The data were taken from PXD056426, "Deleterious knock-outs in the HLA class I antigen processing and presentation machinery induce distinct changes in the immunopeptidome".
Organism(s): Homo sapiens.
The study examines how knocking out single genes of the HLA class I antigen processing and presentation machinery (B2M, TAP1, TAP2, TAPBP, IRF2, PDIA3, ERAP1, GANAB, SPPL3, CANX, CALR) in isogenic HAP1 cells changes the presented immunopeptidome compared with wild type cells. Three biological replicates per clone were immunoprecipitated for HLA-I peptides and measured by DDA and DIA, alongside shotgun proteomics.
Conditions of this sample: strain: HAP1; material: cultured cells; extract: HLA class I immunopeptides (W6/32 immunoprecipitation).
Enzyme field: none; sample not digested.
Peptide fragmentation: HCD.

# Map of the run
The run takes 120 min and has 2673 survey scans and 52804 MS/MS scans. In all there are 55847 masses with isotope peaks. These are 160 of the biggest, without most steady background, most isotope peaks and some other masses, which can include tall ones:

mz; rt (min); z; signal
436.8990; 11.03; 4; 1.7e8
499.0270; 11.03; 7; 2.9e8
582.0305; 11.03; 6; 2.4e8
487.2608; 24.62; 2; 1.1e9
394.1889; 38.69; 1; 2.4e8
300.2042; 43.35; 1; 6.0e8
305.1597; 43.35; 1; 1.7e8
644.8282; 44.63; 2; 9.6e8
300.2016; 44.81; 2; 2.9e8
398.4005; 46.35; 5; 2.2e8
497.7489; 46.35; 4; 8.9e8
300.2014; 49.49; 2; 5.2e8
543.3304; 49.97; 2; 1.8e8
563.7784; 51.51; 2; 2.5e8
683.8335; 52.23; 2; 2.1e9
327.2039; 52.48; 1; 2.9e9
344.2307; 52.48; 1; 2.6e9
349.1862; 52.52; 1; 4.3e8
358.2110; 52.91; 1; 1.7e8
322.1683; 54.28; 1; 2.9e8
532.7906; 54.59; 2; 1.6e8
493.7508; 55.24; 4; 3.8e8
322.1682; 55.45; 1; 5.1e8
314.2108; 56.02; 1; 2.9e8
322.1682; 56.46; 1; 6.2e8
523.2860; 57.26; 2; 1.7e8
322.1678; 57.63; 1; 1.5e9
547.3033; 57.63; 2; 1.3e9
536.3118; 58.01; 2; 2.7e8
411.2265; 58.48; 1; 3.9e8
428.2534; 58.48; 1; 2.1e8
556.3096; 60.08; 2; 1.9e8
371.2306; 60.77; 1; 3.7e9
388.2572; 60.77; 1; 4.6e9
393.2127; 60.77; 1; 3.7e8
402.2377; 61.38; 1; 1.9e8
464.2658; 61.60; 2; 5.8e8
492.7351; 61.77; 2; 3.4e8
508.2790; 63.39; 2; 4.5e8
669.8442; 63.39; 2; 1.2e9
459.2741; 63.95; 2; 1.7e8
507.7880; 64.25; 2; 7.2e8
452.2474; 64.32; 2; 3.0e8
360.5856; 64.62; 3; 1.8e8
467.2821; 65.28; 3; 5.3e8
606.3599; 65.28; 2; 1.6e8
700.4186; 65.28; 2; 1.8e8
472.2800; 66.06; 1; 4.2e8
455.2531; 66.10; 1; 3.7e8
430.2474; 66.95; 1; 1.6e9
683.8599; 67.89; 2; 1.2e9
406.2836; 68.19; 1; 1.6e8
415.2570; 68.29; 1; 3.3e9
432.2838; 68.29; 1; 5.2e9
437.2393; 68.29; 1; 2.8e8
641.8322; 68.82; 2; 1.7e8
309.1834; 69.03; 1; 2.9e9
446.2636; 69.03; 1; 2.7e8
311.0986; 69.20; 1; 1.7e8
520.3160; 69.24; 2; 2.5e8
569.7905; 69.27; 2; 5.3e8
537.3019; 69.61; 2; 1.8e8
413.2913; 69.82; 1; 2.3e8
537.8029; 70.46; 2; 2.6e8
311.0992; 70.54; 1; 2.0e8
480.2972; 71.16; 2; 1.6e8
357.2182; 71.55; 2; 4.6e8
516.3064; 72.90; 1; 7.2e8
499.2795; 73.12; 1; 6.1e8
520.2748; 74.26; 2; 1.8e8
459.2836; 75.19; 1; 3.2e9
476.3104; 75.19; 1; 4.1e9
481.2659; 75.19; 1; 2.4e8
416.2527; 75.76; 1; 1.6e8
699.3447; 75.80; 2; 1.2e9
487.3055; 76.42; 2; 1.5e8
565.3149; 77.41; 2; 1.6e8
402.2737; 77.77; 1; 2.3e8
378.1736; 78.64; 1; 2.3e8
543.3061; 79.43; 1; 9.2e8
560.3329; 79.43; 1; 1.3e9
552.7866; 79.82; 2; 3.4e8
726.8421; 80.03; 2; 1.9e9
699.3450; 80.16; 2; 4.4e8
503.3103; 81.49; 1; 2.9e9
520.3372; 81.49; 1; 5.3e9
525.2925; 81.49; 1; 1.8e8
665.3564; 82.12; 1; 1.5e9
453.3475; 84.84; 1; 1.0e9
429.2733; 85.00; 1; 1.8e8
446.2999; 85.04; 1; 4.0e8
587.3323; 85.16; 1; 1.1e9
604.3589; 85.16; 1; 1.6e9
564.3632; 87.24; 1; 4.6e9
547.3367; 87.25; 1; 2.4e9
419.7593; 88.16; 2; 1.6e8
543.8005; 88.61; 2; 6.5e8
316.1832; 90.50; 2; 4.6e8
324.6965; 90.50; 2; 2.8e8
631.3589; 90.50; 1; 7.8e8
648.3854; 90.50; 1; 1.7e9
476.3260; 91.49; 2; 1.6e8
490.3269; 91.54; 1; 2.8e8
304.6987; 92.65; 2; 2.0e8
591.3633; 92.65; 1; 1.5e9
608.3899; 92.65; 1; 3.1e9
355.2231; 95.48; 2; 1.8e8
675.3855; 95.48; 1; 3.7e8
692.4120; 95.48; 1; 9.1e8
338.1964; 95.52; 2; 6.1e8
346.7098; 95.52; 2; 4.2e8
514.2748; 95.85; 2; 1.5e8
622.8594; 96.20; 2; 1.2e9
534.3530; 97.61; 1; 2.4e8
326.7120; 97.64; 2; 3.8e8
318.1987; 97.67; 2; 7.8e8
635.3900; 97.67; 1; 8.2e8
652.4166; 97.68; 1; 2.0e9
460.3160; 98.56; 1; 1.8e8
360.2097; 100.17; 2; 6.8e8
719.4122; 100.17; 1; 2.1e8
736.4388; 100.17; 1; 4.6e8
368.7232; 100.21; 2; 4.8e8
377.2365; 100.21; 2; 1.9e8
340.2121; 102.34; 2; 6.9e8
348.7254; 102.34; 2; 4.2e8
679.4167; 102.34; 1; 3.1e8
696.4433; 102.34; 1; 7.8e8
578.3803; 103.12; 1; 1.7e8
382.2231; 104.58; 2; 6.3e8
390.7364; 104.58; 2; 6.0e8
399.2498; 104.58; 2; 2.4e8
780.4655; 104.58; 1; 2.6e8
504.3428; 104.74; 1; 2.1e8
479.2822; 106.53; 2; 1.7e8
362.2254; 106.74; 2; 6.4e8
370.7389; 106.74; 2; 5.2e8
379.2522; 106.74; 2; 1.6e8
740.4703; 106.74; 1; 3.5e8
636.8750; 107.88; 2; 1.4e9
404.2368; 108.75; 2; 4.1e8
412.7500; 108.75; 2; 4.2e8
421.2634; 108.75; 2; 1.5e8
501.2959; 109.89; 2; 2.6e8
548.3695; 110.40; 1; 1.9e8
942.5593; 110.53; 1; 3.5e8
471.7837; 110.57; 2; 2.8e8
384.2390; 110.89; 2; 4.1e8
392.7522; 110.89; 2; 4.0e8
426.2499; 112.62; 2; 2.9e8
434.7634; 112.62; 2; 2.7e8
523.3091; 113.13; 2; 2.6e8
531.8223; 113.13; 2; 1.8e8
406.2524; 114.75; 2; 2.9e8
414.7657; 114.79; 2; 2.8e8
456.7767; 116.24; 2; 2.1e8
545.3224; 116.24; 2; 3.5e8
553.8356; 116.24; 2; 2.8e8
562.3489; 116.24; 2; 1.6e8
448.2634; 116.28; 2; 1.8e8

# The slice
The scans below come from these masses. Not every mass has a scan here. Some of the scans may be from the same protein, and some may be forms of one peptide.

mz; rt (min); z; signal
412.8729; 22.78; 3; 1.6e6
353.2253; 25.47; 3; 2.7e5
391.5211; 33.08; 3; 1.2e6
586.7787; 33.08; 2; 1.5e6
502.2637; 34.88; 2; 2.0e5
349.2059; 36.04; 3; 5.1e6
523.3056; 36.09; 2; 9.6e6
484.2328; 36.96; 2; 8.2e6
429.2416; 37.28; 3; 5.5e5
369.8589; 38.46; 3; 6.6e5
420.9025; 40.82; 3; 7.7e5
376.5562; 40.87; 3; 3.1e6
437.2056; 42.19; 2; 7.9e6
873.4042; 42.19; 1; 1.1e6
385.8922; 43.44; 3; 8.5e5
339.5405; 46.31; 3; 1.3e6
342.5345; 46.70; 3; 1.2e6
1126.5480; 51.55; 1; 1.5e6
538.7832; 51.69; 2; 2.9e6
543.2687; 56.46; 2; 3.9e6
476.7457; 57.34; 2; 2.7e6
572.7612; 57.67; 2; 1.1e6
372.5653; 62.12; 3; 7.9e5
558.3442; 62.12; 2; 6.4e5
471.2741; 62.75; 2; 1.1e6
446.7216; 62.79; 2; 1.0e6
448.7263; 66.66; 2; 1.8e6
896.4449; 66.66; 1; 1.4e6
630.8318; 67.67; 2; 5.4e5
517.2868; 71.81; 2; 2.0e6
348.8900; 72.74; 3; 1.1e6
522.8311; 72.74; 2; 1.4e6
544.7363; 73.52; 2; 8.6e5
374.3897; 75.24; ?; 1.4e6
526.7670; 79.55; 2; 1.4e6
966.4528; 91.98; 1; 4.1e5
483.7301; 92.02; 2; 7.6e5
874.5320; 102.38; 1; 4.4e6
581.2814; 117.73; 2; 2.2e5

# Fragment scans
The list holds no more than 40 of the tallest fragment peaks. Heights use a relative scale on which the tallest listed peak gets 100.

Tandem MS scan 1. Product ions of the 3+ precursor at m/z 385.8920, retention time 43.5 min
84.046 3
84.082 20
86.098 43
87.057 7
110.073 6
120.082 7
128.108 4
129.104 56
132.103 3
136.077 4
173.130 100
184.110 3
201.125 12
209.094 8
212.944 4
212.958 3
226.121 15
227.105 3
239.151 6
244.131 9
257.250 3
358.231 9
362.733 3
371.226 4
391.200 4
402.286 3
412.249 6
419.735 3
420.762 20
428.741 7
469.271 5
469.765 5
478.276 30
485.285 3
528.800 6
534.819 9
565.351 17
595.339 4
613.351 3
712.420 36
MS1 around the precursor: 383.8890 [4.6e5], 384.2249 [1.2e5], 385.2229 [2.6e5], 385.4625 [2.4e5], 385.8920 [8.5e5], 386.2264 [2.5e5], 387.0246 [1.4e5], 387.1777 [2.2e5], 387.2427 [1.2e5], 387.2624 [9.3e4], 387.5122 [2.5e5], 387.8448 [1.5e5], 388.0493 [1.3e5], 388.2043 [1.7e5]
Proposed peptide: SLDKFYRKV
Est. probability: 0.99
Ions assigned:
* 84.082 = Imm-K-NH3
* 86.098 = Imm-L/I
* 120.082 = Imm-F
* 136.077 = Imm-Y
* 173.130 = a2
* 201.125 = b2
* 244.131 = internal-DK
* 391.200 = internal-DKF
* 402.286 = y3
* 412.249 = y6-NH3(2+)
* 420.762 = y6(2+)
* 469.271 = y7-H2O(2+)
* 469.765 = y7-NH3(2+)
* 478.276 = y7(2+)
* 534.819 = y8(2+)
* 565.351 = y4
* 595.339 = internal-KFYR
* 712.420 = y5

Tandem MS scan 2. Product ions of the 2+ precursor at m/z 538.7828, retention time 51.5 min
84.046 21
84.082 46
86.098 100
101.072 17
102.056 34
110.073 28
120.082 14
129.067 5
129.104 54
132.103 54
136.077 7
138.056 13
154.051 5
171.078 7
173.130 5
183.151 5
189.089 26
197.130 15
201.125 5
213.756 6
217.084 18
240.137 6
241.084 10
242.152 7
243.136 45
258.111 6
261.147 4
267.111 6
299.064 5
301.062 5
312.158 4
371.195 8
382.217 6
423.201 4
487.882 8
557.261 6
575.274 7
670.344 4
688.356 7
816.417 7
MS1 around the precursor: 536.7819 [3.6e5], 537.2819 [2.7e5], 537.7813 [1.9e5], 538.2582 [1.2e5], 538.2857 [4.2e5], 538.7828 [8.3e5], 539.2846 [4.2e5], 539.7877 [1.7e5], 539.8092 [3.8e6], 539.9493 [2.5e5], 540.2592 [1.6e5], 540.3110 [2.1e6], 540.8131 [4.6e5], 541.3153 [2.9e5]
Proposed peptide: KEESTLQEL
Est. probability: 0.99
Ions assigned:
* 84.046 = Imm-E-H2O
* 84.082 = Imm-K-NH3
* 86.098 = Imm-L/I
* 101.072 = Imm-Q
* 102.056 = Imm-E
* 132.103 = y1
* 240.137 = b2-H2O
* 243.136 = y2-H2O
* 261.147 = y2
* 371.195 = y3-H2O
* 557.261 = b5-H2O
* 575.274 = b5
* 670.344 = b6-H2O
* 688.356 = b6
* 816.417 = b7

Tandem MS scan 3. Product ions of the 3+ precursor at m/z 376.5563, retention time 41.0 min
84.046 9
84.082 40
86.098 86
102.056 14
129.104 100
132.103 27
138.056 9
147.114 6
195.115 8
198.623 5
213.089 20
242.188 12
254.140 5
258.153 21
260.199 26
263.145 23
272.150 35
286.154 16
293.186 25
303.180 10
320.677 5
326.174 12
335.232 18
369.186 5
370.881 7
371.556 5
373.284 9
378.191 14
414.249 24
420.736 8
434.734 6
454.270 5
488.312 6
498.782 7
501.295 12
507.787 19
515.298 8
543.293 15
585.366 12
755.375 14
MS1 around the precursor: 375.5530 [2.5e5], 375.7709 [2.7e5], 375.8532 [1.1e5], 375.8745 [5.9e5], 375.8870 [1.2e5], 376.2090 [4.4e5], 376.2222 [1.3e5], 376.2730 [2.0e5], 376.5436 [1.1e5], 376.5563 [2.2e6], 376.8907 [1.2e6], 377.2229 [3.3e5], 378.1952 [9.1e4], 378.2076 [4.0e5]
Proposed peptide: REKEPDLKL
Est. probability: 0.99
Ions assigned:
* 84.046 = Imm-E-H2O
* 84.082 = Imm-K-NH3
* 86.098 = Imm-L/I
* 102.056 = Imm-E
* 132.103 = y1
* 198.623 = b3-H2O(2+)
* 213.089 = internal-PD
* 242.188 = y2-H2O
* 260.199 = y2
* 263.145 = b4-H2O(2+)
* 272.150 = b4(2+)
* 286.154 = b2
* 293.186 = y5(2+)
* 320.677 = b5(2+)
* 326.174 = internal-PDL
* 369.186 = b6-H2O(2+)
* 370.881 = p-NH3(3+)
* 373.284 = y3
* 378.191 = b6(2+)
* 414.249 = b3
* 434.734 = b7(2+)
* 454.270 = internal-PDLK
* 488.312 = y4
* 498.782 = b8(2+)
* 515.298 = a4
* 543.293 = b4
* 585.366 = y5
* 755.375 = b6

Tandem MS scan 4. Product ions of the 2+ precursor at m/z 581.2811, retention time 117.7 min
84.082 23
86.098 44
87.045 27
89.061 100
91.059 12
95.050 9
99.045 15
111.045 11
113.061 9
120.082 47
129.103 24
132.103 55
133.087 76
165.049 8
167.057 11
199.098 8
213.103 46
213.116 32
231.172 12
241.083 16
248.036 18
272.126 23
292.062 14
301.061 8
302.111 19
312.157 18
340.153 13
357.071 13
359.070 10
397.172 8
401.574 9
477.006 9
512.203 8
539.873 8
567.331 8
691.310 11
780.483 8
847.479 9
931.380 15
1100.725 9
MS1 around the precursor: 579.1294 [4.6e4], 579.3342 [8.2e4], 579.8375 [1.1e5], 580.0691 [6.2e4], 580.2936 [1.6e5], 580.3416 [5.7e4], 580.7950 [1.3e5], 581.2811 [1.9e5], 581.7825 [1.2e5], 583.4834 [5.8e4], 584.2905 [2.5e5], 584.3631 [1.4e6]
Proposed peptide: [Gln->pyro-Glu]-QEVGDGTNFVL
Est. probability: 0.99
Ions assigned:
* 86.098 = Imm-L/I
* 120.082 = Imm-F
* 132.103 = y1
* 231.172 = y2
* 241.083 = b2
* 272.126 = internal-VGD
* 312.157 = a3
* 340.153 = b3
* 397.172 = b4
* 512.203 = b5
* 931.380 = b9

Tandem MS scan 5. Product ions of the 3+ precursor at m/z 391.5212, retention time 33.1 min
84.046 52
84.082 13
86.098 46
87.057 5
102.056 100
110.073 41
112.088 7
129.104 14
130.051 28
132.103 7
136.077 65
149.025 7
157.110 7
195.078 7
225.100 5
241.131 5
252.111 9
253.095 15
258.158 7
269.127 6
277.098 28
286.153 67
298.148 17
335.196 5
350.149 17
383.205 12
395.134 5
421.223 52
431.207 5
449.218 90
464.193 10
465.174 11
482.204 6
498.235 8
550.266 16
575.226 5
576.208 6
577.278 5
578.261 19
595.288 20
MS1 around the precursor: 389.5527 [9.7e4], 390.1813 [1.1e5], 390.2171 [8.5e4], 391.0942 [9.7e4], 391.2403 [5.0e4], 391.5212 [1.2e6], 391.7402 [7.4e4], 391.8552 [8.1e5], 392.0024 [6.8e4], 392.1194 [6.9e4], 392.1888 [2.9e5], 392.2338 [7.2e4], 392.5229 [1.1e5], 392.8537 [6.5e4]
Proposed peptide: REYEPDHNL
Est. probability: 0.99
Ions assigned:
* 84.046 = Imm-E-H2O
* 86.098 = Imm-L/I
* 87.057 = Imm-N
* 102.056 = Imm-E
* 110.073 = Imm-H
* 112.088 = Imm-R-NH3
* 132.103 = y1
* 136.077 = Imm-Y
* 225.100 = internal-DH-CO
* 252.111 = internal-HN
* 253.095 = internal-DH
* 258.158 = a2
* 269.127 = b2-NH3
* 286.153 = b2
* 298.148 = y5(2+)
* 350.149 = internal-PDH
* 383.205 = y3
* 421.223 = a3
* 431.207 = b3-H2O
* 449.218 = b3
* 464.193 = internal-PDHN
* 498.235 = y4
* 550.266 = a4
* 577.278 = y5-H2O
* 578.261 = b4
* 595.288 = y5

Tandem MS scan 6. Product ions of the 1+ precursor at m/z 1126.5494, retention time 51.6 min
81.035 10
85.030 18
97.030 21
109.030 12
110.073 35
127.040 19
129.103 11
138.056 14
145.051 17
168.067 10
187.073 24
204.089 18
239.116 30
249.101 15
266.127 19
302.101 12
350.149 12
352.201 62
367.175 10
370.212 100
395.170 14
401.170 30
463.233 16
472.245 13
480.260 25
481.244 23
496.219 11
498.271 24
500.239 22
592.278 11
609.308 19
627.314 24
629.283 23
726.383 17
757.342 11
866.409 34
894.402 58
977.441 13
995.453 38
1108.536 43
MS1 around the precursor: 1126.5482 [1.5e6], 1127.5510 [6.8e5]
Proposed peptide: GEVDVEQHTL
Est. probability: 0.99
Ions assigned:
* 110.073 = Imm-H
* 187.073 = b2
* 239.116 = internal-HT
* 266.127 = internal-QH
* 352.201 = y3-H2O
* 367.175 = internal-QHT
* 370.212 = y3
* 395.170 = internal-EQH
* 401.170 = b4
* 472.245 = a5
* 480.260 = y4-H2O
* 496.219 = internal-EQHT
* 498.271 = y4
* 500.239 = b5
* 609.308 = y5-H2O
* 627.314 = y5
* 629.283 = b6
* 726.383 = y6
* 757.342 = b7
* 866.409 = a8
* 894.402 = b8
* 977.441 = b9-H2O
* 995.453 = b9
* 1108.536 = p-H2O

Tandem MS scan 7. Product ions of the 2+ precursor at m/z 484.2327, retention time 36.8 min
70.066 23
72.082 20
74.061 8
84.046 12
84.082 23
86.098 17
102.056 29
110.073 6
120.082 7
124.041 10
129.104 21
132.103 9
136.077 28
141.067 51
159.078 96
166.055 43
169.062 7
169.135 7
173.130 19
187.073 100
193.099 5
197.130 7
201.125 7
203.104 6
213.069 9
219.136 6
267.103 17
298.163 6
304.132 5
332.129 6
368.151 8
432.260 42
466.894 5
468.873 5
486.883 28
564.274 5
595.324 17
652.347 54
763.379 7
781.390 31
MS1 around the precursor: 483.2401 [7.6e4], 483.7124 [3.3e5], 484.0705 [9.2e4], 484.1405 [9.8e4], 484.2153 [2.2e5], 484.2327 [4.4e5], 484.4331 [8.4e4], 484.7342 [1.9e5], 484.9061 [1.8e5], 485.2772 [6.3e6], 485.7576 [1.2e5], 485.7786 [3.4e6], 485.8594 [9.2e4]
Proposed peptide: GEEGYGRSL
Est. probability: 0.99
Ions assigned:
* 84.046 = Imm-E-H2O
* 86.098 = Imm-L/I
* 102.056 = Imm-E
* 132.103 = y1
* 136.077 = Imm-Y
* 159.078 = a2
* 169.062 = b2-H2O
* 187.073 = b2
* 201.125 = y2-H2O
* 219.136 = y2
* 298.163 = y5(2+)
* 432.260 = y4
* 595.324 = y5
* 652.347 = y6
* 763.379 = y7-H2O
* 781.390 = y7

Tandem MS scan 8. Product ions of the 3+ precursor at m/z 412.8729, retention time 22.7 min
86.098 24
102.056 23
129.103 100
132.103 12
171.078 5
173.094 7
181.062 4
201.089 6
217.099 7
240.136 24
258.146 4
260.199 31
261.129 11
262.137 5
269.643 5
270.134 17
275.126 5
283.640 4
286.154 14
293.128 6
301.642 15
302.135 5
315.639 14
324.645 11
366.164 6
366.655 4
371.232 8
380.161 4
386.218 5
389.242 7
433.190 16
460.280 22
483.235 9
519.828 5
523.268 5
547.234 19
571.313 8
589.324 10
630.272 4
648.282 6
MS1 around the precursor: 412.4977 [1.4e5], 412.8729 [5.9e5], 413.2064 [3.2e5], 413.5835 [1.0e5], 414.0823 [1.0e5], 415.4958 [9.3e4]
Proposed peptide: REM[Oxidation]NTEAEKL
Est. probability: 0.99
Ions assigned:
* 86.098 = Imm-L/I
* 102.056 = Imm-E
* 132.103 = y1
* 173.094 = internal-EA-CO
* 201.089 = internal-EA
* 217.099 = b3(2+)
* 240.136 = internal-EK-H2O
* 258.146 = internal-EK
* 260.199 = y2
* 286.154 = b2
* 302.135 = internal-TEA
* 315.639 = b5-H2O(2+)
* 324.645 = b5(2+)
* 371.232 = y3-H2O
* 380.161 = b6-H2O(2+)
* 389.242 = y3
* 433.190 = b3
* 460.280 = y4
* 483.235 = b4-CH4SO
* 547.234 = b4
* 571.313 = y5-H2O
* 589.324 = y5
* 630.272 = b5-H2O
* 648.282 = b5

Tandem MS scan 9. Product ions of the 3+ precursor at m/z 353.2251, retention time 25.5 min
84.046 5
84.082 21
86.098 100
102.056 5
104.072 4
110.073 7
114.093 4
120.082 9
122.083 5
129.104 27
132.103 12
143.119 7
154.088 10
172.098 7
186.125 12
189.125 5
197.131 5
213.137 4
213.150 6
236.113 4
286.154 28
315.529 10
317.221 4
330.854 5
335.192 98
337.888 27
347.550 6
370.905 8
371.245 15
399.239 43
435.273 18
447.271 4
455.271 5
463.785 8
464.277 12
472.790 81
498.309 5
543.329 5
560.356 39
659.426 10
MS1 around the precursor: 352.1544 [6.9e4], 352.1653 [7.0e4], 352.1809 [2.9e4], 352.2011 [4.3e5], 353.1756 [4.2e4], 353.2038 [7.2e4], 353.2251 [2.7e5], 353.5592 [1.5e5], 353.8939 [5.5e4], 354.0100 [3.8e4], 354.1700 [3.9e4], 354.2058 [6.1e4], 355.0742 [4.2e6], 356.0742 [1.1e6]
Proposed peptide: REIVSRKGL
Est. probability: 0.99
Ions assigned:
* 84.046 = Imm-E-H2O
* 84.082 = Imm-K-NH3
* 86.098 = Imm-L/I
* 102.056 = Imm-E
* 114.093 = y1-H2O
* 132.103 = y1
* 186.125 = internal-KG
* 189.125 = y2
* 286.154 = b2
* 317.221 = y3
* 347.550 = p-NH3(3+)
* 371.245 = a3
* 399.239 = b3
* 435.273 = b7(2+)
* 455.271 = b8-NH3(2+)
* 463.785 = b8(2+)
* 498.309 = b4
* 543.329 = y5-NH3
* 560.356 = y5
* 659.426 = y6

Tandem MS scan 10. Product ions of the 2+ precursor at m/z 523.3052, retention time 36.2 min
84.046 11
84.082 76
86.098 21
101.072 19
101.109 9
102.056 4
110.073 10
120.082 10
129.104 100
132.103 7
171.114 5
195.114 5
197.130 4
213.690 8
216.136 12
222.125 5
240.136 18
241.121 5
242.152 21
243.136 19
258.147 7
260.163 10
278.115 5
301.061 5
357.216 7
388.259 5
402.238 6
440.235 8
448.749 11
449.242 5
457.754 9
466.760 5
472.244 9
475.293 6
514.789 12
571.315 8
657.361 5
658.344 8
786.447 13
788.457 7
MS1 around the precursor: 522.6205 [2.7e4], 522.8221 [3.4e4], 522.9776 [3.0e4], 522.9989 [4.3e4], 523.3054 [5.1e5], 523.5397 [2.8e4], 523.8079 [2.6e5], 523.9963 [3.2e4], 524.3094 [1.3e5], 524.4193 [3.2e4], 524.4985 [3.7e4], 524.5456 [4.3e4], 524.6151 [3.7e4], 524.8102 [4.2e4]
Proposed peptide: KEVDVSKQL
Est. probability: 0.99
Ions assigned:
* 84.046 = Imm-E-H2O
* 84.082 = Imm-K-NH3
* 86.098 = Imm-L/I
* 101.072 = Imm-Q
* 101.109 = a1
* 102.056 = Imm-E
* 132.103 = y1
* 240.136 = b2-H2O
* 241.121 = b2-NH3
* 242.152 = y2-H2O
* 243.136 = y2-NH3
* 258.147 = b2
* 260.163 = y2
* 357.216 = b3
* 388.259 = y3
* 448.749 = b8-H2O(2+)
* 449.242 = b8-NH3(2+)
* 457.754 = b8(2+)
* 472.244 = b4
* 475.293 = y4
* 514.789 = p-NH3(2+)
* 571.315 = b5
* 658.344 = b6
* 786.447 = b7
* 788.457 = y7

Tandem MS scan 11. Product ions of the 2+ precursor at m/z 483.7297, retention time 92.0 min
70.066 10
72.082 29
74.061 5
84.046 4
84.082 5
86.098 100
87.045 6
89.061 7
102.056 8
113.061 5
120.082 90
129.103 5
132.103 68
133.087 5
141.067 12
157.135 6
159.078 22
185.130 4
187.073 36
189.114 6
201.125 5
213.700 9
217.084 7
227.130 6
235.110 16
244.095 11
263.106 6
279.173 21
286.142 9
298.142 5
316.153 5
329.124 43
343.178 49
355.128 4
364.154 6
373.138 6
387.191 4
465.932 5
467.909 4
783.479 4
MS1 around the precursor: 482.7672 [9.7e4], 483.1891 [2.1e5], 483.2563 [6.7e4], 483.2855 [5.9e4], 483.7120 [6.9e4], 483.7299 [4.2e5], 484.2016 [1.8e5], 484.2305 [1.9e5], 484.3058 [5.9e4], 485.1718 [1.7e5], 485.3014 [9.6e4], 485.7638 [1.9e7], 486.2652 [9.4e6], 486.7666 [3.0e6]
Proposed peptide: GEGEVTDFL
Est. probability: 0.99
Ions assigned:
* 72.082 = Imm-V
* 74.061 = Imm-T
* 84.046 = Imm-E-H2O
* 86.098 = Imm-L/I
* 102.056 = Imm-E
* 120.082 = Imm-F
* 132.103 = y1
* 159.078 = a2
* 187.073 = b2
* 201.125 = internal-VT
* 217.084 = internal-TD
* 235.110 = internal-DF-CO
* 244.095 = b3
* 263.106 = internal-DF
* 279.173 = y2
* 286.142 = internal-GEV
* 298.142 = internal-VTD-H2O
* 316.153 = internal-VTD
* 355.128 = b4-H2O
* 364.154 = internal-TDF
* 373.138 = b4
* 387.191 = internal-GEVT

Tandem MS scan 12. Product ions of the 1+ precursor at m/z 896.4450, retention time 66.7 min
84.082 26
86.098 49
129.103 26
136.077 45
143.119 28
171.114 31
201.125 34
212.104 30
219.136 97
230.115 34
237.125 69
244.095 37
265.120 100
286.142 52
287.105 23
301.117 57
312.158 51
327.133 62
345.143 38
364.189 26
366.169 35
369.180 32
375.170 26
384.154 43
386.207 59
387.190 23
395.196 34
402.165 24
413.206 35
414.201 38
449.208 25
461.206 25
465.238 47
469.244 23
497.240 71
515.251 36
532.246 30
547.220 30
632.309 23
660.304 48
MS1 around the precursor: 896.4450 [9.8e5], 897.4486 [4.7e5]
Proposed peptide: GLDGATYTV
Est. probability: 0.99
Ions assigned:
* 86.098 = Imm-L/I
* 136.077 = Imm-Y
* 143.119 = a2
* 171.114 = b2
* 201.125 = y2-H2O
* 212.104 = internal-GAT-H2O
* 219.136 = y2
* 230.115 = internal-GAT
* 244.095 = internal-DGA
* 286.142 = b3
* 345.143 = internal-DGAT
* 364.189 = y3-H2O
* 366.169 = internal-TYT
* 386.207 = a5
* 414.201 = b5
* 465.238 = y4-H2O
* 497.240 = b6-H2O
* 515.251 = b6
* 660.304 = b7-H2O

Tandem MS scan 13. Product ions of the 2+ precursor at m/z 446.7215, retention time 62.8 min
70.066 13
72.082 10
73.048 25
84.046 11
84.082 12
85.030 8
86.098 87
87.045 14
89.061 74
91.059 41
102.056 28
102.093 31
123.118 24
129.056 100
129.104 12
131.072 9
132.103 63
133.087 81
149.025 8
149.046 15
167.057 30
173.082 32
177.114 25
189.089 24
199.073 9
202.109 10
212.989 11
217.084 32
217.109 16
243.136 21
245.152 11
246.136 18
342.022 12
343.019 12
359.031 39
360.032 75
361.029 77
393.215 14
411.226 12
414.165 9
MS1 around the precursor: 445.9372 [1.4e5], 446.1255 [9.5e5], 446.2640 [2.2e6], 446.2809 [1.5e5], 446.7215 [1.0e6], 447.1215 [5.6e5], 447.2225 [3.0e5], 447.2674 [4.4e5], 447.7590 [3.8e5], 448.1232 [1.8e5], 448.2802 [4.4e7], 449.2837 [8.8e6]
Proposed peptide: SEAGSISEL
Est. probability: 0.90
Ions assigned:
* 84.046 = Imm-E-H2O
* 86.098 = Imm-L/I
* 102.056 = Imm-E
* 132.103 = y1
* 189.089 = a2
* 199.073 = b2-H2O
* 217.084 = b2
* 243.136 = y2-H2O
* 414.165 = b5-H2O

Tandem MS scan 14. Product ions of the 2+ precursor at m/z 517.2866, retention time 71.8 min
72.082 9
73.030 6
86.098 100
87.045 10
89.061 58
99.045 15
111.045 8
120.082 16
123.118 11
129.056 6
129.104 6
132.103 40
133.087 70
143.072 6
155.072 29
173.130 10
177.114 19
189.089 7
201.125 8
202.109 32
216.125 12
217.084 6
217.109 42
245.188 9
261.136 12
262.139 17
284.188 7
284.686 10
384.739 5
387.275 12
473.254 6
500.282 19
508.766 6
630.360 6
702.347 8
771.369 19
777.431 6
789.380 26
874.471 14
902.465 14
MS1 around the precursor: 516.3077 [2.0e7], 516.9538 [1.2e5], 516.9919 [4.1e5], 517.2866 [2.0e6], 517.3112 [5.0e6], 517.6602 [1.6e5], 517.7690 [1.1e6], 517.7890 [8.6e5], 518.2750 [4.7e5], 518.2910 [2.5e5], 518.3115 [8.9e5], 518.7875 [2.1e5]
Proposed peptide: TDRSEISLL
Est. probability: 0.75
Competing matches: SEERSLSLL, probability 0.10; none of these, probability 0.15
Ions assigned, assuming the first:
* 86.098 = Imm-L/I
* 132.103 = y1
* 189.089 = a2
* 217.084 = b2
* 245.188 = y2
* 508.766 = p-NH3(2+)
* 702.347 = b6
* 771.369 = b7-H2O
* 789.380 = b7
* 874.471 = a8
* 902.465 = b8

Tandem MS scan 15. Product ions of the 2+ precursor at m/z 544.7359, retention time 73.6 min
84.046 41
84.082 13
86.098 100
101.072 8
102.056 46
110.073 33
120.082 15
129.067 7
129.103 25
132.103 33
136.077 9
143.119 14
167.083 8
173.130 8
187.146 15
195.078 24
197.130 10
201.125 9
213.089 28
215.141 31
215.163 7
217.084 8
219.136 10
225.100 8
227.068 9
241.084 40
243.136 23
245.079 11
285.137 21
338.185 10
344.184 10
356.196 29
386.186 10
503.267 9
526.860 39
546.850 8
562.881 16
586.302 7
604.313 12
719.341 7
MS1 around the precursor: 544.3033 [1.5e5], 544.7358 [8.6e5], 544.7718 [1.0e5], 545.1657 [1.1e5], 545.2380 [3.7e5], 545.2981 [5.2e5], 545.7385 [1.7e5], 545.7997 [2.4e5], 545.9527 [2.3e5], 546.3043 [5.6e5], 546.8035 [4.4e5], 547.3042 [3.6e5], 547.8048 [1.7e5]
Proposed peptide: [Gln->pyro-Glu]-QEEDTFHSL
Est. probability: 0.99
Ions assigned:
* 84.046 = a1
* 86.098 = Imm-L/I
* 101.072 = Imm-Q
* 102.056 = Imm-E
* 110.073 = Imm-H
* 120.082 = Imm-F
* 132.103 = y1
* 201.125 = y2-H2O
* 213.089 = a2
* 217.084 = internal-DT
* 219.136 = y2
* 225.100 = internal-HS
* 227.068 = internal-ED-H2O
* 241.084 = b2
* 245.079 = internal-ED
* 285.137 = internal-FH
* 338.185 = y3-H2O
* 356.196 = y3
* 386.186 = internal-TFH
* 503.267 = y4
* 586.302 = y5-H2O
* 604.313 = y5
* 719.341 = y6

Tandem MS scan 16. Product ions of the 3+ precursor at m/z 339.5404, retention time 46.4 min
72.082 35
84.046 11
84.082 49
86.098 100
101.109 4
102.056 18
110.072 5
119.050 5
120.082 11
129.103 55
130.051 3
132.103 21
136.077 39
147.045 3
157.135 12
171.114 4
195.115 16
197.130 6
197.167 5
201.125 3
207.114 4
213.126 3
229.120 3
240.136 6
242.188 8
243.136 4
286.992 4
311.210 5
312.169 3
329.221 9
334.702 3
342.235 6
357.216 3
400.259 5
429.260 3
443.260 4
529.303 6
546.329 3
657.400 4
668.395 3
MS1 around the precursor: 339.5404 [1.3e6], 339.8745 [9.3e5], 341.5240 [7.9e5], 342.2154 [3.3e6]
Proposed peptide: KLSAEKVEI
Est. probability: 0.99
Ions assigned:
* 72.082 = Imm-V
* 84.046 = Imm-E-H2O
* 84.082 = Imm-K-NH3
* 86.098 = Imm-L/I
* 101.109 = a1
* 102.056 = Imm-E
* 132.103 = y1
* 201.125 = internal-LS
* 229.120 = internal-VE
* 242.188 = b2
* 243.136 = y2-H2O
* 311.210 = b3-H2O
* 329.221 = b3
* 357.216 = internal-EKV
* 400.259 = b4
* 443.260 = b8(2+)
* 529.303 = b5
* 657.400 = b6

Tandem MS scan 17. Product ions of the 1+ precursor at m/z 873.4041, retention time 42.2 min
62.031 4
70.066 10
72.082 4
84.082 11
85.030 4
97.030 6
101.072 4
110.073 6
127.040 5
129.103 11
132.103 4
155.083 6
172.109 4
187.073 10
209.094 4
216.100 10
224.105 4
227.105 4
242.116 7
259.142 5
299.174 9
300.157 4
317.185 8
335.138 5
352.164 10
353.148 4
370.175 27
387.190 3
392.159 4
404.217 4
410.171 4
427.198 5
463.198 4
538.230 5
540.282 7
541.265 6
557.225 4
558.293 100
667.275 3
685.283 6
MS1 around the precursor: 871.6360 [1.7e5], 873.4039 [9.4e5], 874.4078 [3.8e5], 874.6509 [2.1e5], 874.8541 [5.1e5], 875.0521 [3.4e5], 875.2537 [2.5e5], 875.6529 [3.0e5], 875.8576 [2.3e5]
Proposed peptide: GEEPGSQGL
Est. probability: 0.99
Ions assigned:
* 70.066 = Imm-P
* 101.072 = Imm-Q
* 132.103 = y1
* 155.083 = internal-PG
* 187.073 = b2
* 209.094 = internal-EP-H2O
* 216.100 = internal-SQ
* 224.105 = internal-PGS-H2O
* 227.105 = internal-EP
* 242.116 = internal-PGS
* 299.174 = y3-H2O
* 317.185 = y3
* 370.175 = internal-PGSQ
* 387.190 = y4-NH3
* 404.217 = y4
* 427.198 = internal-PGSQG
* 540.282 = y6-H2O
* 541.265 = y6-NH3
* 557.225 = b6
* 558.293 = y6
* 667.275 = b7-H2O
* 685.283 = b7

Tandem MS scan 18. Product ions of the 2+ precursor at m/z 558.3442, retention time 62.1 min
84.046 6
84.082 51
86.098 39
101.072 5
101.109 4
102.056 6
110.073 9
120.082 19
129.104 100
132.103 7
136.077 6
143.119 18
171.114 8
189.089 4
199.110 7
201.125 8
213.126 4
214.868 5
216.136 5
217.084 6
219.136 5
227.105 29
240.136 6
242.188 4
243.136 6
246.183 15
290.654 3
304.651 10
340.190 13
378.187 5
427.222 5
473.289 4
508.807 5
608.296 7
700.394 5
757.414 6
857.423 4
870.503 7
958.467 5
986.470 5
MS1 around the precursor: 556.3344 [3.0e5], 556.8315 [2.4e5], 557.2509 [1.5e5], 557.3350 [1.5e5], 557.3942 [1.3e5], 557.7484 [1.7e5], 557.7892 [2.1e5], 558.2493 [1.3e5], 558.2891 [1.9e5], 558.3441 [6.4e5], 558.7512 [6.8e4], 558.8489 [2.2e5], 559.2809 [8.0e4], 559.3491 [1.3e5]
Proposed peptide: GLSKEELLKV
Est. probability: 0.90
Ions assigned:
* 84.046 = Imm-E-H2O
* 84.082 = Imm-K-NH3
* 86.098 = Imm-L/I
* 101.109 = Imm-K
* 102.056 = Imm-E
* 143.119 = a2
* 171.114 = b2
* 240.136 = b3-H2O
* 246.183 = y2
* 473.289 = y8(2+)
* 757.414 = b7
* 870.503 = b8

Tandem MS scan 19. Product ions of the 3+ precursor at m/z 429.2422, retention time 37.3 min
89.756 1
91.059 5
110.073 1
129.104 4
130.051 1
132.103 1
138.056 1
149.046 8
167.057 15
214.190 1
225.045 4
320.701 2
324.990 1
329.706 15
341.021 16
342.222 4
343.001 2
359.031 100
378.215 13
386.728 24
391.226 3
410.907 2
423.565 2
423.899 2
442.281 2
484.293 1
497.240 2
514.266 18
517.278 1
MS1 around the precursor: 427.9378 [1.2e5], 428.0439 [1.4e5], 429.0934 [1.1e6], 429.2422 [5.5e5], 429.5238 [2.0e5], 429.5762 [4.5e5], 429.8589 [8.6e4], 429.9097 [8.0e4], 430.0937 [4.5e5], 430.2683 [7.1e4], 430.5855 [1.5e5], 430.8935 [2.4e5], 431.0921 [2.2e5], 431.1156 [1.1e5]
Proposed peptide: REIDVRIDRN
Est. probability: 0.40
Competing matches: REIDVRLDRN, probability 0.20; none of these, probability 0.40
Ions assigned, assuming the first:
* 378.215 = y6-NH3(2+)
* 386.728 = y6(2+)
* 423.565 = p-NH3(3+)
* 423.899 = p-NH3(3+)+i
* 484.293 = internal-IDVR
* 497.240 = b4-NH3
* 514.266 = b4
* 517.278 = y4

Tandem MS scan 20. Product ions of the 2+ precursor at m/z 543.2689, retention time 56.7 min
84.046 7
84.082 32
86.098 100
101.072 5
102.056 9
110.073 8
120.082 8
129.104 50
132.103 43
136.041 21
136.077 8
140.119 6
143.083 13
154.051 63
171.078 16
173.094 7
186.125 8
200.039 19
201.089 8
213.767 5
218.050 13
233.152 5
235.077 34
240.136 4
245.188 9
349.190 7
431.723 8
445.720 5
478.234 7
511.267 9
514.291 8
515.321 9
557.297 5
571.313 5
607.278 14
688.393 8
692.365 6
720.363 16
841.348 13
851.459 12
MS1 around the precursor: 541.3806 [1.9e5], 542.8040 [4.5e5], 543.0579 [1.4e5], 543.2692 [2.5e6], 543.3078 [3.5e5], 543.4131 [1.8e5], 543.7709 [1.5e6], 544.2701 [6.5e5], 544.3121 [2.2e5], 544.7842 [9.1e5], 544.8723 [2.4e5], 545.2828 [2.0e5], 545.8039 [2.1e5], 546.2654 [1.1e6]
Proposed peptide: SM[Oxidation]YGKEELL
Est. probability: 0.99
Ions assigned:
* 84.046 = Imm-E-H2O
* 84.082 = Imm-K-NH3
* 86.098 = Imm-L/I
* 102.056 = Imm-E
* 132.103 = y1
* 136.077 = Imm-Y
* 171.078 = b2-CH4SO
* 235.077 = b2
* 245.188 = y2
* 349.190 = internal-YGK
* 478.234 = internal-YGKE
* 511.267 = p-CH4SO(2+)
* 688.393 = y6
* 841.348 = b7
* 851.459 = y7

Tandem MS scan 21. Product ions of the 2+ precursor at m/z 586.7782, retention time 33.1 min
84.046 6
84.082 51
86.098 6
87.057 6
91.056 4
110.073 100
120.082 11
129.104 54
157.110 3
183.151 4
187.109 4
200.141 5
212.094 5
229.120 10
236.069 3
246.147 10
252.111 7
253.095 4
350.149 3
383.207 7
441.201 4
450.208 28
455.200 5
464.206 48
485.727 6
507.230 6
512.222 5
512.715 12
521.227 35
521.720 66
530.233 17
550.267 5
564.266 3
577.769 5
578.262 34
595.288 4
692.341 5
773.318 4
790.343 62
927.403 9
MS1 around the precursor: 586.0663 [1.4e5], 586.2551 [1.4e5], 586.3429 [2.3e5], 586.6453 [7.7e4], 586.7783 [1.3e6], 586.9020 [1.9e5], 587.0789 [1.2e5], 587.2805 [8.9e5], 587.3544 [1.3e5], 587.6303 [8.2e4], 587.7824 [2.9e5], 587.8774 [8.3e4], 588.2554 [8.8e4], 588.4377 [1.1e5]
The same neutral mass as scan 5, in a different charge state and at about the same time. The peaks in common include that scan's b4, y3 and y5.
Proposed peptide: REYEPDHNL
Est. probability: 0.99
Ions assigned:
* 84.046 = Imm-E-H2O
* 86.098 = Imm-L/I
* 87.057 = Imm-N
* 110.073 = Imm-H
* 229.120 = y2-NH3
* 246.147 = y2
* 252.111 = internal-HN
* 253.095 = internal-DH
* 350.149 = internal-PDH
* 383.207 = y3
* 455.200 = b7-H2O(2+)
* 464.206 = b7(2+)
* 512.222 = b8-H2O(2+)
* 512.715 = b8-NH3(2+)
* 521.227 = b8(2+)
* 550.267 = a4
* 577.769 = p-H2O(2+)
* 578.262 = b4
* 595.288 = y5
* 773.318 = b6-NH3
* 790.343 = b6
* 927.403 = b7

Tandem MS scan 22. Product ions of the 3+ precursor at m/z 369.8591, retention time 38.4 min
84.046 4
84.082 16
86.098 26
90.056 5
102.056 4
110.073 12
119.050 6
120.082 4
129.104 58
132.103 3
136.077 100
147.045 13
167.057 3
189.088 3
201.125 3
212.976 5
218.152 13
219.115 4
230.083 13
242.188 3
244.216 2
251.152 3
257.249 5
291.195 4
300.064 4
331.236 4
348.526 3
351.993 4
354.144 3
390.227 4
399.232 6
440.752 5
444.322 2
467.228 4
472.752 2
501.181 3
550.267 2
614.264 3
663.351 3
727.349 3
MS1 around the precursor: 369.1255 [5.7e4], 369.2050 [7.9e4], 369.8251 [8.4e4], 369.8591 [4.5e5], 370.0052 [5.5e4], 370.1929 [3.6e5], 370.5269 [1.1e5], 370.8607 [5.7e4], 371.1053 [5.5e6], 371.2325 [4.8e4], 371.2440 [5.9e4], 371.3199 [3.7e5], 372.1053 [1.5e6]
Proposed peptide: YM[Oxidation]SEHLLKA
Est. probability: 0.99
Ions assigned:
* 84.046 = Imm-E-H2O
* 84.082 = Imm-K-NH3
* 86.098 = Imm-L/I
* 90.056 = y1
* 102.056 = Imm-E
* 110.073 = Imm-H
* 136.077 = Imm-Y
* 201.125 = y2-NH3
* 218.152 = y2
* 242.188 = internal-LK
* 251.152 = internal-HL
* 291.195 = y5(2+)
* 331.236 = y3
* 348.526 = p-CH4SO(3+)
* 354.144 = internal-SEH
* 390.227 = y7-H2O(2+)
* 399.232 = y7(2+)
* 440.752 = y8-CH4SO(2+)
* 444.322 = y4
* 467.228 = internal-SEHL
* 472.752 = y8(2+)
* 501.181 = internal-M[Oxidation]SEH

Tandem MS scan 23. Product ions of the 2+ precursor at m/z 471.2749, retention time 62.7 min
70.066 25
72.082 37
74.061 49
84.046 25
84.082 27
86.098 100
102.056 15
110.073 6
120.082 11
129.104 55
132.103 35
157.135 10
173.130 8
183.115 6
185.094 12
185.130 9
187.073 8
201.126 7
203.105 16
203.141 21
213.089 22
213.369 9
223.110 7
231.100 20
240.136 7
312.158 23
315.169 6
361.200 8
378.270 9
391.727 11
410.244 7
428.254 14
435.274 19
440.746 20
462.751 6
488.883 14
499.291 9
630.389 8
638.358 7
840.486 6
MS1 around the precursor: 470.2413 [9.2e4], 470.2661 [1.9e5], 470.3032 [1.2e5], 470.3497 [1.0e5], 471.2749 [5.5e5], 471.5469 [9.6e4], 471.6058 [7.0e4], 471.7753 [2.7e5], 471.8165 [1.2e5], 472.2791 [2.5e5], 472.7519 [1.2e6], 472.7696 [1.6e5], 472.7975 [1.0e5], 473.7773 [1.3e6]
Proposed peptide: TEVLQAPAI
Est. probability: 0.99
Ions assigned:
* 70.066 = Imm-P
* 72.082 = Imm-V
* 74.061 = a1
* 84.046 = Imm-E-H2O
* 86.098 = Imm-L/I
* 102.056 = Imm-E
* 132.103 = y1
* 185.130 = y2-H2O
* 203.105 = a2
* 203.141 = y2
* 213.089 = b2-H2O
* 231.100 = b2
* 240.136 = internal-APA
* 312.158 = b3-H2O
* 410.244 = internal-LQAP
* 499.291 = y5
* 840.486 = y8

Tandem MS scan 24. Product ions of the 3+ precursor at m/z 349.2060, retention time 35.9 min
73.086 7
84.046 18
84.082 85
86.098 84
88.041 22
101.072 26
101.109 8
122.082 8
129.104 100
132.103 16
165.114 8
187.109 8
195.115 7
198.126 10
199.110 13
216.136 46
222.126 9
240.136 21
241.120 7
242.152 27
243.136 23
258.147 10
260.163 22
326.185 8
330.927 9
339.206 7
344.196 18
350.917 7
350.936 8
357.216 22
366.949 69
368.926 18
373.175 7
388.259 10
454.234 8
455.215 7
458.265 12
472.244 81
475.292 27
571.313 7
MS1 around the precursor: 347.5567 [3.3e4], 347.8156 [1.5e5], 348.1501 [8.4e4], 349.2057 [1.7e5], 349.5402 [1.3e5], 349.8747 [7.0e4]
The same neutral mass as scan 10, at another charge and at about the same time. The peaks in common include scan 10's b2, b3, b4, b5, y1, y2, y3 and y4.
Proposed peptide: KEVDVSKQL
Est. probability: 0.99
Ions assigned:
* 84.046 = Imm-E-H2O
* 84.082 = Imm-K-NH3
* 86.098 = Imm-L/I
* 88.041 = Imm-D
* 101.072 = Imm-Q
* 101.109 = a1
* 132.103 = y1
* 187.109 = internal-VS
* 198.126 = internal-SK-H2O
* 216.136 = internal-SK
* 240.136 = b2-H2O
* 241.120 = b2-NH3
* 242.152 = y2-H2O
* 243.136 = y2-NH3
* 258.147 = b2
* 260.163 = y2
* 326.185 = internal-SKQ-H2O
* 339.206 = b3-H2O
* 344.196 = internal-SKQ
* 357.216 = b3
* 388.259 = y3
* 454.234 = b4-H2O
* 455.215 = b4-NH3
* 458.265 = y4-NH3
* 472.244 = b4
* 475.292 = y4
* 571.313 = b5

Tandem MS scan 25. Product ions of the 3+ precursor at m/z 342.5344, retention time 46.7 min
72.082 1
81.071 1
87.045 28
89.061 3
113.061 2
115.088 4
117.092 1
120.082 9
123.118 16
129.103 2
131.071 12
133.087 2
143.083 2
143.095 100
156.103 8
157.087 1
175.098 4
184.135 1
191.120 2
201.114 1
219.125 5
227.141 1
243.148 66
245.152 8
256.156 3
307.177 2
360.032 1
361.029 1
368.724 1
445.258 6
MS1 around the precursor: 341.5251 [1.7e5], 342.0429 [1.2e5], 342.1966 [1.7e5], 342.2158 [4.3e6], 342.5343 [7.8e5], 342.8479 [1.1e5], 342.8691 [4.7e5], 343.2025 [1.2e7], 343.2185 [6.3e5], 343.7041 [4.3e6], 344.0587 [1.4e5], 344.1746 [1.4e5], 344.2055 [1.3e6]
Proposed peptide: AAFGGTFKKV
Est. probability: 0.60
Competing matches: none of these, probability 0.40
Ions assigned:
* 72.082 = Imm-V
* 115.088 = a2
* 120.082 = Imm-F
* 143.083 = b2
* 368.724 = y7(2+)

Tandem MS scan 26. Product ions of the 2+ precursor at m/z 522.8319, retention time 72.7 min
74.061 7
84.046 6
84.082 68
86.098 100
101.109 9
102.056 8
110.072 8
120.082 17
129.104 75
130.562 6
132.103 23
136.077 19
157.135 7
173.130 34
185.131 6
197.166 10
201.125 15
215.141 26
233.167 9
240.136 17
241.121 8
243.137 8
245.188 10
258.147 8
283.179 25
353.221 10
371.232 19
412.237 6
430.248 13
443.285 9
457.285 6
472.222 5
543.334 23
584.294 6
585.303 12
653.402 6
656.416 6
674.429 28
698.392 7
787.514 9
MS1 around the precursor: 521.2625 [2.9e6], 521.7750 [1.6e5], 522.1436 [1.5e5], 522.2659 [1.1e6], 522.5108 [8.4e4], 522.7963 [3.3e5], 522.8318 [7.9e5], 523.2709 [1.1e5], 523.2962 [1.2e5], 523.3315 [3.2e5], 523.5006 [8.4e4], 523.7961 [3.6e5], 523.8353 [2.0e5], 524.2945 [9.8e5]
Proposed peptide: KELPGKFLL
Est. probability: 0.99
Ions assigned:
* 84.046 = Imm-E-H2O
* 84.082 = Imm-K-NH3
* 86.098 = Imm-L/I
* 101.109 = a1
* 102.056 = Imm-E
* 120.082 = Imm-F
* 132.103 = y1
* 240.136 = b2-H2O
* 241.121 = b2-NH3
* 245.188 = y2
* 258.147 = b2
* 283.179 = internal-PGK
* 353.221 = b3-H2O
* 371.232 = b3
* 430.248 = internal-PGKF
* 457.285 = b8(2+)
* 543.334 = internal-PGKFL
* 653.402 = b6
* 674.429 = y6
* 787.514 = y7

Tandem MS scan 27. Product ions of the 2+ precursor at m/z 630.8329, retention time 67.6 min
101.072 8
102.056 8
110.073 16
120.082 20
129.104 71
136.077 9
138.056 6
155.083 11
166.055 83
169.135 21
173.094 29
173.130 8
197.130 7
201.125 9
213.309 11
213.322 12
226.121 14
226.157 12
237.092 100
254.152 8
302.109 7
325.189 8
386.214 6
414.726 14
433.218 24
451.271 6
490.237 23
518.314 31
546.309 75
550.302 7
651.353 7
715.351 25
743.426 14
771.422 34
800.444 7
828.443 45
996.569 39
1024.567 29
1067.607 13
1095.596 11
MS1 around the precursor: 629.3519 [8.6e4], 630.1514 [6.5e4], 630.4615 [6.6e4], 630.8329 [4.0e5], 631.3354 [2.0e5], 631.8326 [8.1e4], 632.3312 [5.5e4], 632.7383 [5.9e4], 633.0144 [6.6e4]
Proposed peptide: REFLPQGPVAM[Oxidation]
Est. probability: 0.99
Ions assigned:
* 101.072 = Imm-Q
* 102.056 = Imm-E
* 120.082 = Imm-F
* 155.083 = internal-GP
* 166.055 = y1
* 169.135 = internal-PV-CO
* 173.094 = y2-CH4SO
* 197.130 = internal-PV
* 226.121 = internal-PQ
* 237.092 = y2
* 254.152 = internal-GPV
* 325.189 = internal-GPVA
* 386.214 = b6(2+)
* 414.726 = b7(2+)
* 433.218 = b3
* 490.237 = y5
* 518.314 = a4
* 546.309 = b4
* 550.302 = internal-PQGPVA
* 651.353 = y7-CH4SO
* 715.351 = y7
* 743.426 = a6
* 771.422 = b6
* 800.444 = a7
* 828.443 = b7
* 996.569 = a9
* 1024.567 = b9
* 1067.607 = a10
* 1095.596 = b10

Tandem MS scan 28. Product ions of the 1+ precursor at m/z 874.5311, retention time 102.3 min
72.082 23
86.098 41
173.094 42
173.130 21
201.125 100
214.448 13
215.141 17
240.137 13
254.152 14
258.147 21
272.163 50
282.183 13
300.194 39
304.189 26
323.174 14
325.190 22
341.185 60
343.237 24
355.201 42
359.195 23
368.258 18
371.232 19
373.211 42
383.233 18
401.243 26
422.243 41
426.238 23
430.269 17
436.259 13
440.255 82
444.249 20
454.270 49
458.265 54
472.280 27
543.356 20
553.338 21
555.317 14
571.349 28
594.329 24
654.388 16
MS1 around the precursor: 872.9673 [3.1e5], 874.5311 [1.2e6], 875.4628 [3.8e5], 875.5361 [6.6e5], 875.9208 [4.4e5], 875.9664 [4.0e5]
Proposed peptide: SLVTGITAL
Est. probability: 0.70
Competing matches: TAVSLVTAL, probability 0.20; LSVTGLALT, probability 0.10
Ions assigned, assuming the first:
* 72.082 = Imm-V
* 86.098 = Imm-L/I
* 173.094 = internal-TA
* 173.130 = a2
* 201.125 = b2
* 215.141 = internal-IT
* 240.137 = internal-VTG-H2O
* 254.152 = internal-TGI-H2O
* 258.147 = internal-VTG
* 272.163 = internal-TGI
* 300.194 = b3
* 304.189 = y3
* 371.232 = internal-LVTG
* 373.211 = internal-TGIT
* 383.233 = b4-H2O
* 401.243 = b4
* 430.269 = a5
* 440.255 = b5-H2O
* 458.265 = b5
* 543.356 = a6
* 553.338 = b6-H2O
* 571.349 = b6
* 654.388 = b7-H2O

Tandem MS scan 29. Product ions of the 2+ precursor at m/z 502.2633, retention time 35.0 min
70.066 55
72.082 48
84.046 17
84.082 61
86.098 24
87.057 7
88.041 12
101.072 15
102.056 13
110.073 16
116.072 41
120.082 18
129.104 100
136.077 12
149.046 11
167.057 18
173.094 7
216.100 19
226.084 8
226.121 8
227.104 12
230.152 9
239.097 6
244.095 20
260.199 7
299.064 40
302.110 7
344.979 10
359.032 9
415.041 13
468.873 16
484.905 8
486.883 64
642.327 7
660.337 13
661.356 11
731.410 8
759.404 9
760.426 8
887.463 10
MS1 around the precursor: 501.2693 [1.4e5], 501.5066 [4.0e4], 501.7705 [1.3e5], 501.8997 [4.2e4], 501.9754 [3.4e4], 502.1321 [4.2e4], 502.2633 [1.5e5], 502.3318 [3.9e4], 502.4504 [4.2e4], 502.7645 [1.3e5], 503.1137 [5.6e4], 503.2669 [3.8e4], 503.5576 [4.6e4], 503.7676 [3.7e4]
Proposed peptide: NEVDGQTKL
Est. probability: 0.90
Ions assigned:
* 72.082 = Imm-V
* 84.046 = Imm-E-H2O
* 84.082 = Imm-K-NH3
* 86.098 = Imm-L/I
* 87.057 = a1
* 88.041 = Imm-D
* 101.072 = Imm-Q
* 102.056 = Imm-E
* 216.100 = a2
* 226.084 = b2-H2O
* 244.095 = b2
* 260.199 = y2
* 661.356 = y6
* 760.426 = y7

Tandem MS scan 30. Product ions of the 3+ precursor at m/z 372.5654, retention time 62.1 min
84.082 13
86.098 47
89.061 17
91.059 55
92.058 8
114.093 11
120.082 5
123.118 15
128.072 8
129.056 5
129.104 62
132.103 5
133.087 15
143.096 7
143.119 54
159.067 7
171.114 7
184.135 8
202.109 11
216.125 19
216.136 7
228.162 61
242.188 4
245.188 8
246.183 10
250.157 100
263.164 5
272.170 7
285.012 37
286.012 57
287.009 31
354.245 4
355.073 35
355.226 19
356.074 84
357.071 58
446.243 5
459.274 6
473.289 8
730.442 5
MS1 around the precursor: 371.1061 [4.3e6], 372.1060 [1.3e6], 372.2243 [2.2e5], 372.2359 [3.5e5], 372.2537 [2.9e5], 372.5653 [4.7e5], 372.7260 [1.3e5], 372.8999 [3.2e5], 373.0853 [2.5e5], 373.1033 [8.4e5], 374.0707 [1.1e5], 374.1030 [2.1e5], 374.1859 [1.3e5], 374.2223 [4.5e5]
Same neutral mass as scan 18, at another charge and at about the same time. Shared peaks include scan 18's b2, y2 and y8(2+).
Proposed peptide: GLSKEELLKV
Est. probability: 0.90
Ions assigned:
* 84.082 = Imm-K-NH3
* 86.098 = Imm-L/I
* 143.119 = a2
* 171.114 = b2
* 228.162 = y4-NH3(2+)
* 246.183 = y2
* 473.289 = y8(2+)
* 730.442 = y6

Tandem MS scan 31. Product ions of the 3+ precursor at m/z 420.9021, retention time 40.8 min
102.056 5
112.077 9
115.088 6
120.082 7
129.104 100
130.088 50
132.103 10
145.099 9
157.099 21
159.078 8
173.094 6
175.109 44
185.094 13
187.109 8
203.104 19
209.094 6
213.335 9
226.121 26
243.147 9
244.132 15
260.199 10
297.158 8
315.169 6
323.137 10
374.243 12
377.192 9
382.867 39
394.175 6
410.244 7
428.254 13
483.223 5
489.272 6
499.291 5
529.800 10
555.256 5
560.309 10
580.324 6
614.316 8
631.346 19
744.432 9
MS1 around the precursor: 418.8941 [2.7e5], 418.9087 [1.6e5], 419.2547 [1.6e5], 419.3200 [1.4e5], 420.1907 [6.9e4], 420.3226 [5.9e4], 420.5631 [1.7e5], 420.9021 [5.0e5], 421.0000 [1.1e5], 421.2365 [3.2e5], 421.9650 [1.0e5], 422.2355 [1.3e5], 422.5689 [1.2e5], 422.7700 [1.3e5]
Proposed peptide: TTADKIAADNKL
Est. probability: 0.99
Ions assigned:
* 132.103 = y1
* 175.109 = a2
* 185.094 = b2-H2O
* 203.104 = b2
* 260.199 = y2
* 315.169 = internal-ADK
* 374.243 = y3
* 428.254 = y8-NH3(2+)
* 489.272 = y4
* 529.800 = y10(2+)
* 560.309 = y5
* 580.324 = y11(2+)
* 614.316 = y6-NH3
* 631.346 = y6
* 744.432 = y7

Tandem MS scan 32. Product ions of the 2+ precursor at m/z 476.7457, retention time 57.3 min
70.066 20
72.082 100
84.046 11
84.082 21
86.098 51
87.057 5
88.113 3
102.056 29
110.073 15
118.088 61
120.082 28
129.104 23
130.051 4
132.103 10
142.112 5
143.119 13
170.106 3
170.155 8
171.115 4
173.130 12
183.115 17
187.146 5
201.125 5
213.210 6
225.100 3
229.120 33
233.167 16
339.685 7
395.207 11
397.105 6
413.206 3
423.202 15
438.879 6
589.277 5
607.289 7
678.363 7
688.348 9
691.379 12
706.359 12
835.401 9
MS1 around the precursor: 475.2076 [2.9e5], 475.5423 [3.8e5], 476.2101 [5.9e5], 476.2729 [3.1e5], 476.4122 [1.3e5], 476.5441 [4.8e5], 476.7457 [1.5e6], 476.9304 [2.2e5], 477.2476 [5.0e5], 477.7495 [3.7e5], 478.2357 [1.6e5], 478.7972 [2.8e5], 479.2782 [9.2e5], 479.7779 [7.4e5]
Proposed peptide: GLDHPSVEV
Est. probability: 0.99
Ions assigned:
* 70.066 = Imm-P
* 72.082 = Imm-V
* 84.046 = Imm-E-H2O
* 86.098 = Imm-L/I
* 102.056 = Imm-E
* 110.073 = Imm-H
* 118.088 = y1
* 143.119 = a2
* 171.115 = b2
* 229.120 = y2-H2O
* 395.207 = a4
* 413.206 = internal-PSVE
* 423.202 = b4
* 589.277 = b6-H2O
* 607.289 = b6
* 678.363 = a7
* 688.348 = b7-H2O
* 706.359 = b7
* 835.401 = b8

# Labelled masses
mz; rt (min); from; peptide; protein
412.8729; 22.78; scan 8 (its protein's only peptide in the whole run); REM[Oxidation]NTEAEKL; LIN9 (rests on one peptide)
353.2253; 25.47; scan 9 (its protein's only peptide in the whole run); REIVSRKGL; TBC1D23 (rests on one peptide)
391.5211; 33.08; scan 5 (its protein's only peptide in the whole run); REYEPDHNL; ZNF343 (rests on one peptide)
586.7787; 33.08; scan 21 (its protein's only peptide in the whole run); REYEPDHNL; ZNF343 (rests on one peptide)
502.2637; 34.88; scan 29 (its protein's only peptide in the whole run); NEVDGQTKL; WDR44 (rests on one peptide)
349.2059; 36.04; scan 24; KEVDVSKQL; KNSTRN
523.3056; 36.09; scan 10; KEVDVSKQL; KNSTRN
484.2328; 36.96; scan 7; GEEGYGRSL; ANAPC5
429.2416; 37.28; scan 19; REIDVRIDRN (only a guess); HNRNPM (or a close relative), if the peptide is right
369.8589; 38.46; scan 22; YM[Oxidation]SEHLLKA; PLK1
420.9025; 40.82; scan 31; TTADKIAADNKL; spa of Staphylococcus aureus, a contaminant
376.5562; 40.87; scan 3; REKEPDLKL; CABIN1
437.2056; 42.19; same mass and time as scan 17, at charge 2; GEEPGSQGL; PPM1G
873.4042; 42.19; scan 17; GEEPGSQGL; PPM1G
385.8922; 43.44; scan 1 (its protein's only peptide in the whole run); SLDKFYRKV; MAP2K3 (rests on one peptide)
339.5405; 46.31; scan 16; KLSAEKVEI; PSMA4
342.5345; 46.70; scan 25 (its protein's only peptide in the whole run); AAFGGTFKKV (uncertain); PLTP, if the peptide is right (rests on one peptide)
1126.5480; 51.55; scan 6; GEVDVEQHTL; CCNB1 (or a close relative)
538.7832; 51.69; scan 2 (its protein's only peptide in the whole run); KEESTLQEL; SLC37A4 (rests on one peptide)
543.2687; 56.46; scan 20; SM[Oxidation]YGKEELL; KIF20A
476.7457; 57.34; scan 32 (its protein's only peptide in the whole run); GLDHPSVEV; IKZF5 (rests on one peptide)
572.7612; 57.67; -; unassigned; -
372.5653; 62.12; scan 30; GLSKEELLKV; SLC3A2
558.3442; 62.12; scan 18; GLSKEELLKV; SLC3A2
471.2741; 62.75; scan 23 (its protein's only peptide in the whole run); TEVLQAPAI; PPP1R3F (rests on one peptide)
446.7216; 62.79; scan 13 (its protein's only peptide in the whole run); SEAGSISEL; NAV1 (rests on one peptide)
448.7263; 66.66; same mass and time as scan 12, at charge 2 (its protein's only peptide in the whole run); GLDGATYTV; SEMA4C (rests on one peptide)
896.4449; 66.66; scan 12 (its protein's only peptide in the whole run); GLDGATYTV; SEMA4C (rests on one peptide)
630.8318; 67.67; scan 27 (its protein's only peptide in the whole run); REFLPQGPVAM[Oxidation]; AUH (rests on one peptide)
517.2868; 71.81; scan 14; TDRSEISLL (uncertain); -
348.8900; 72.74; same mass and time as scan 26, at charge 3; KELPGKFLL; SUPT6H
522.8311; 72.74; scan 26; KELPGKFLL; SUPT6H
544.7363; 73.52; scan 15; [Gln->pyro-Glu]-QEEDTFHSL; CABIN1
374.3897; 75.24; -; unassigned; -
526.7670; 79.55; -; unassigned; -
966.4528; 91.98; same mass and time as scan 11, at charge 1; GEGEVTDFL; SUPT6H
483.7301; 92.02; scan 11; GEGEVTDFL; SUPT6H
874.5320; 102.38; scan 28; SLVTGITAL (uncertain); ANAPC5, if the peptide is right
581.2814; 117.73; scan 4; [Gln->pyro-Glu]-QEVGDGTNFVL; CCT8

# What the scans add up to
- Scans 3 and 15: 2 peptides of Calcineurin-binding protein cabin-1 (CABIN1, Q9Y6J0). These scans cover residues 253-261 and 857-865 of its 2220 residues.
- Scans 11 and 26: 2 peptides of Transcription elongation factor SPT6 (SUPT6H, Q7KZ85). These scans cover residues 801-809 and 1466-1474 of its 1726 residues.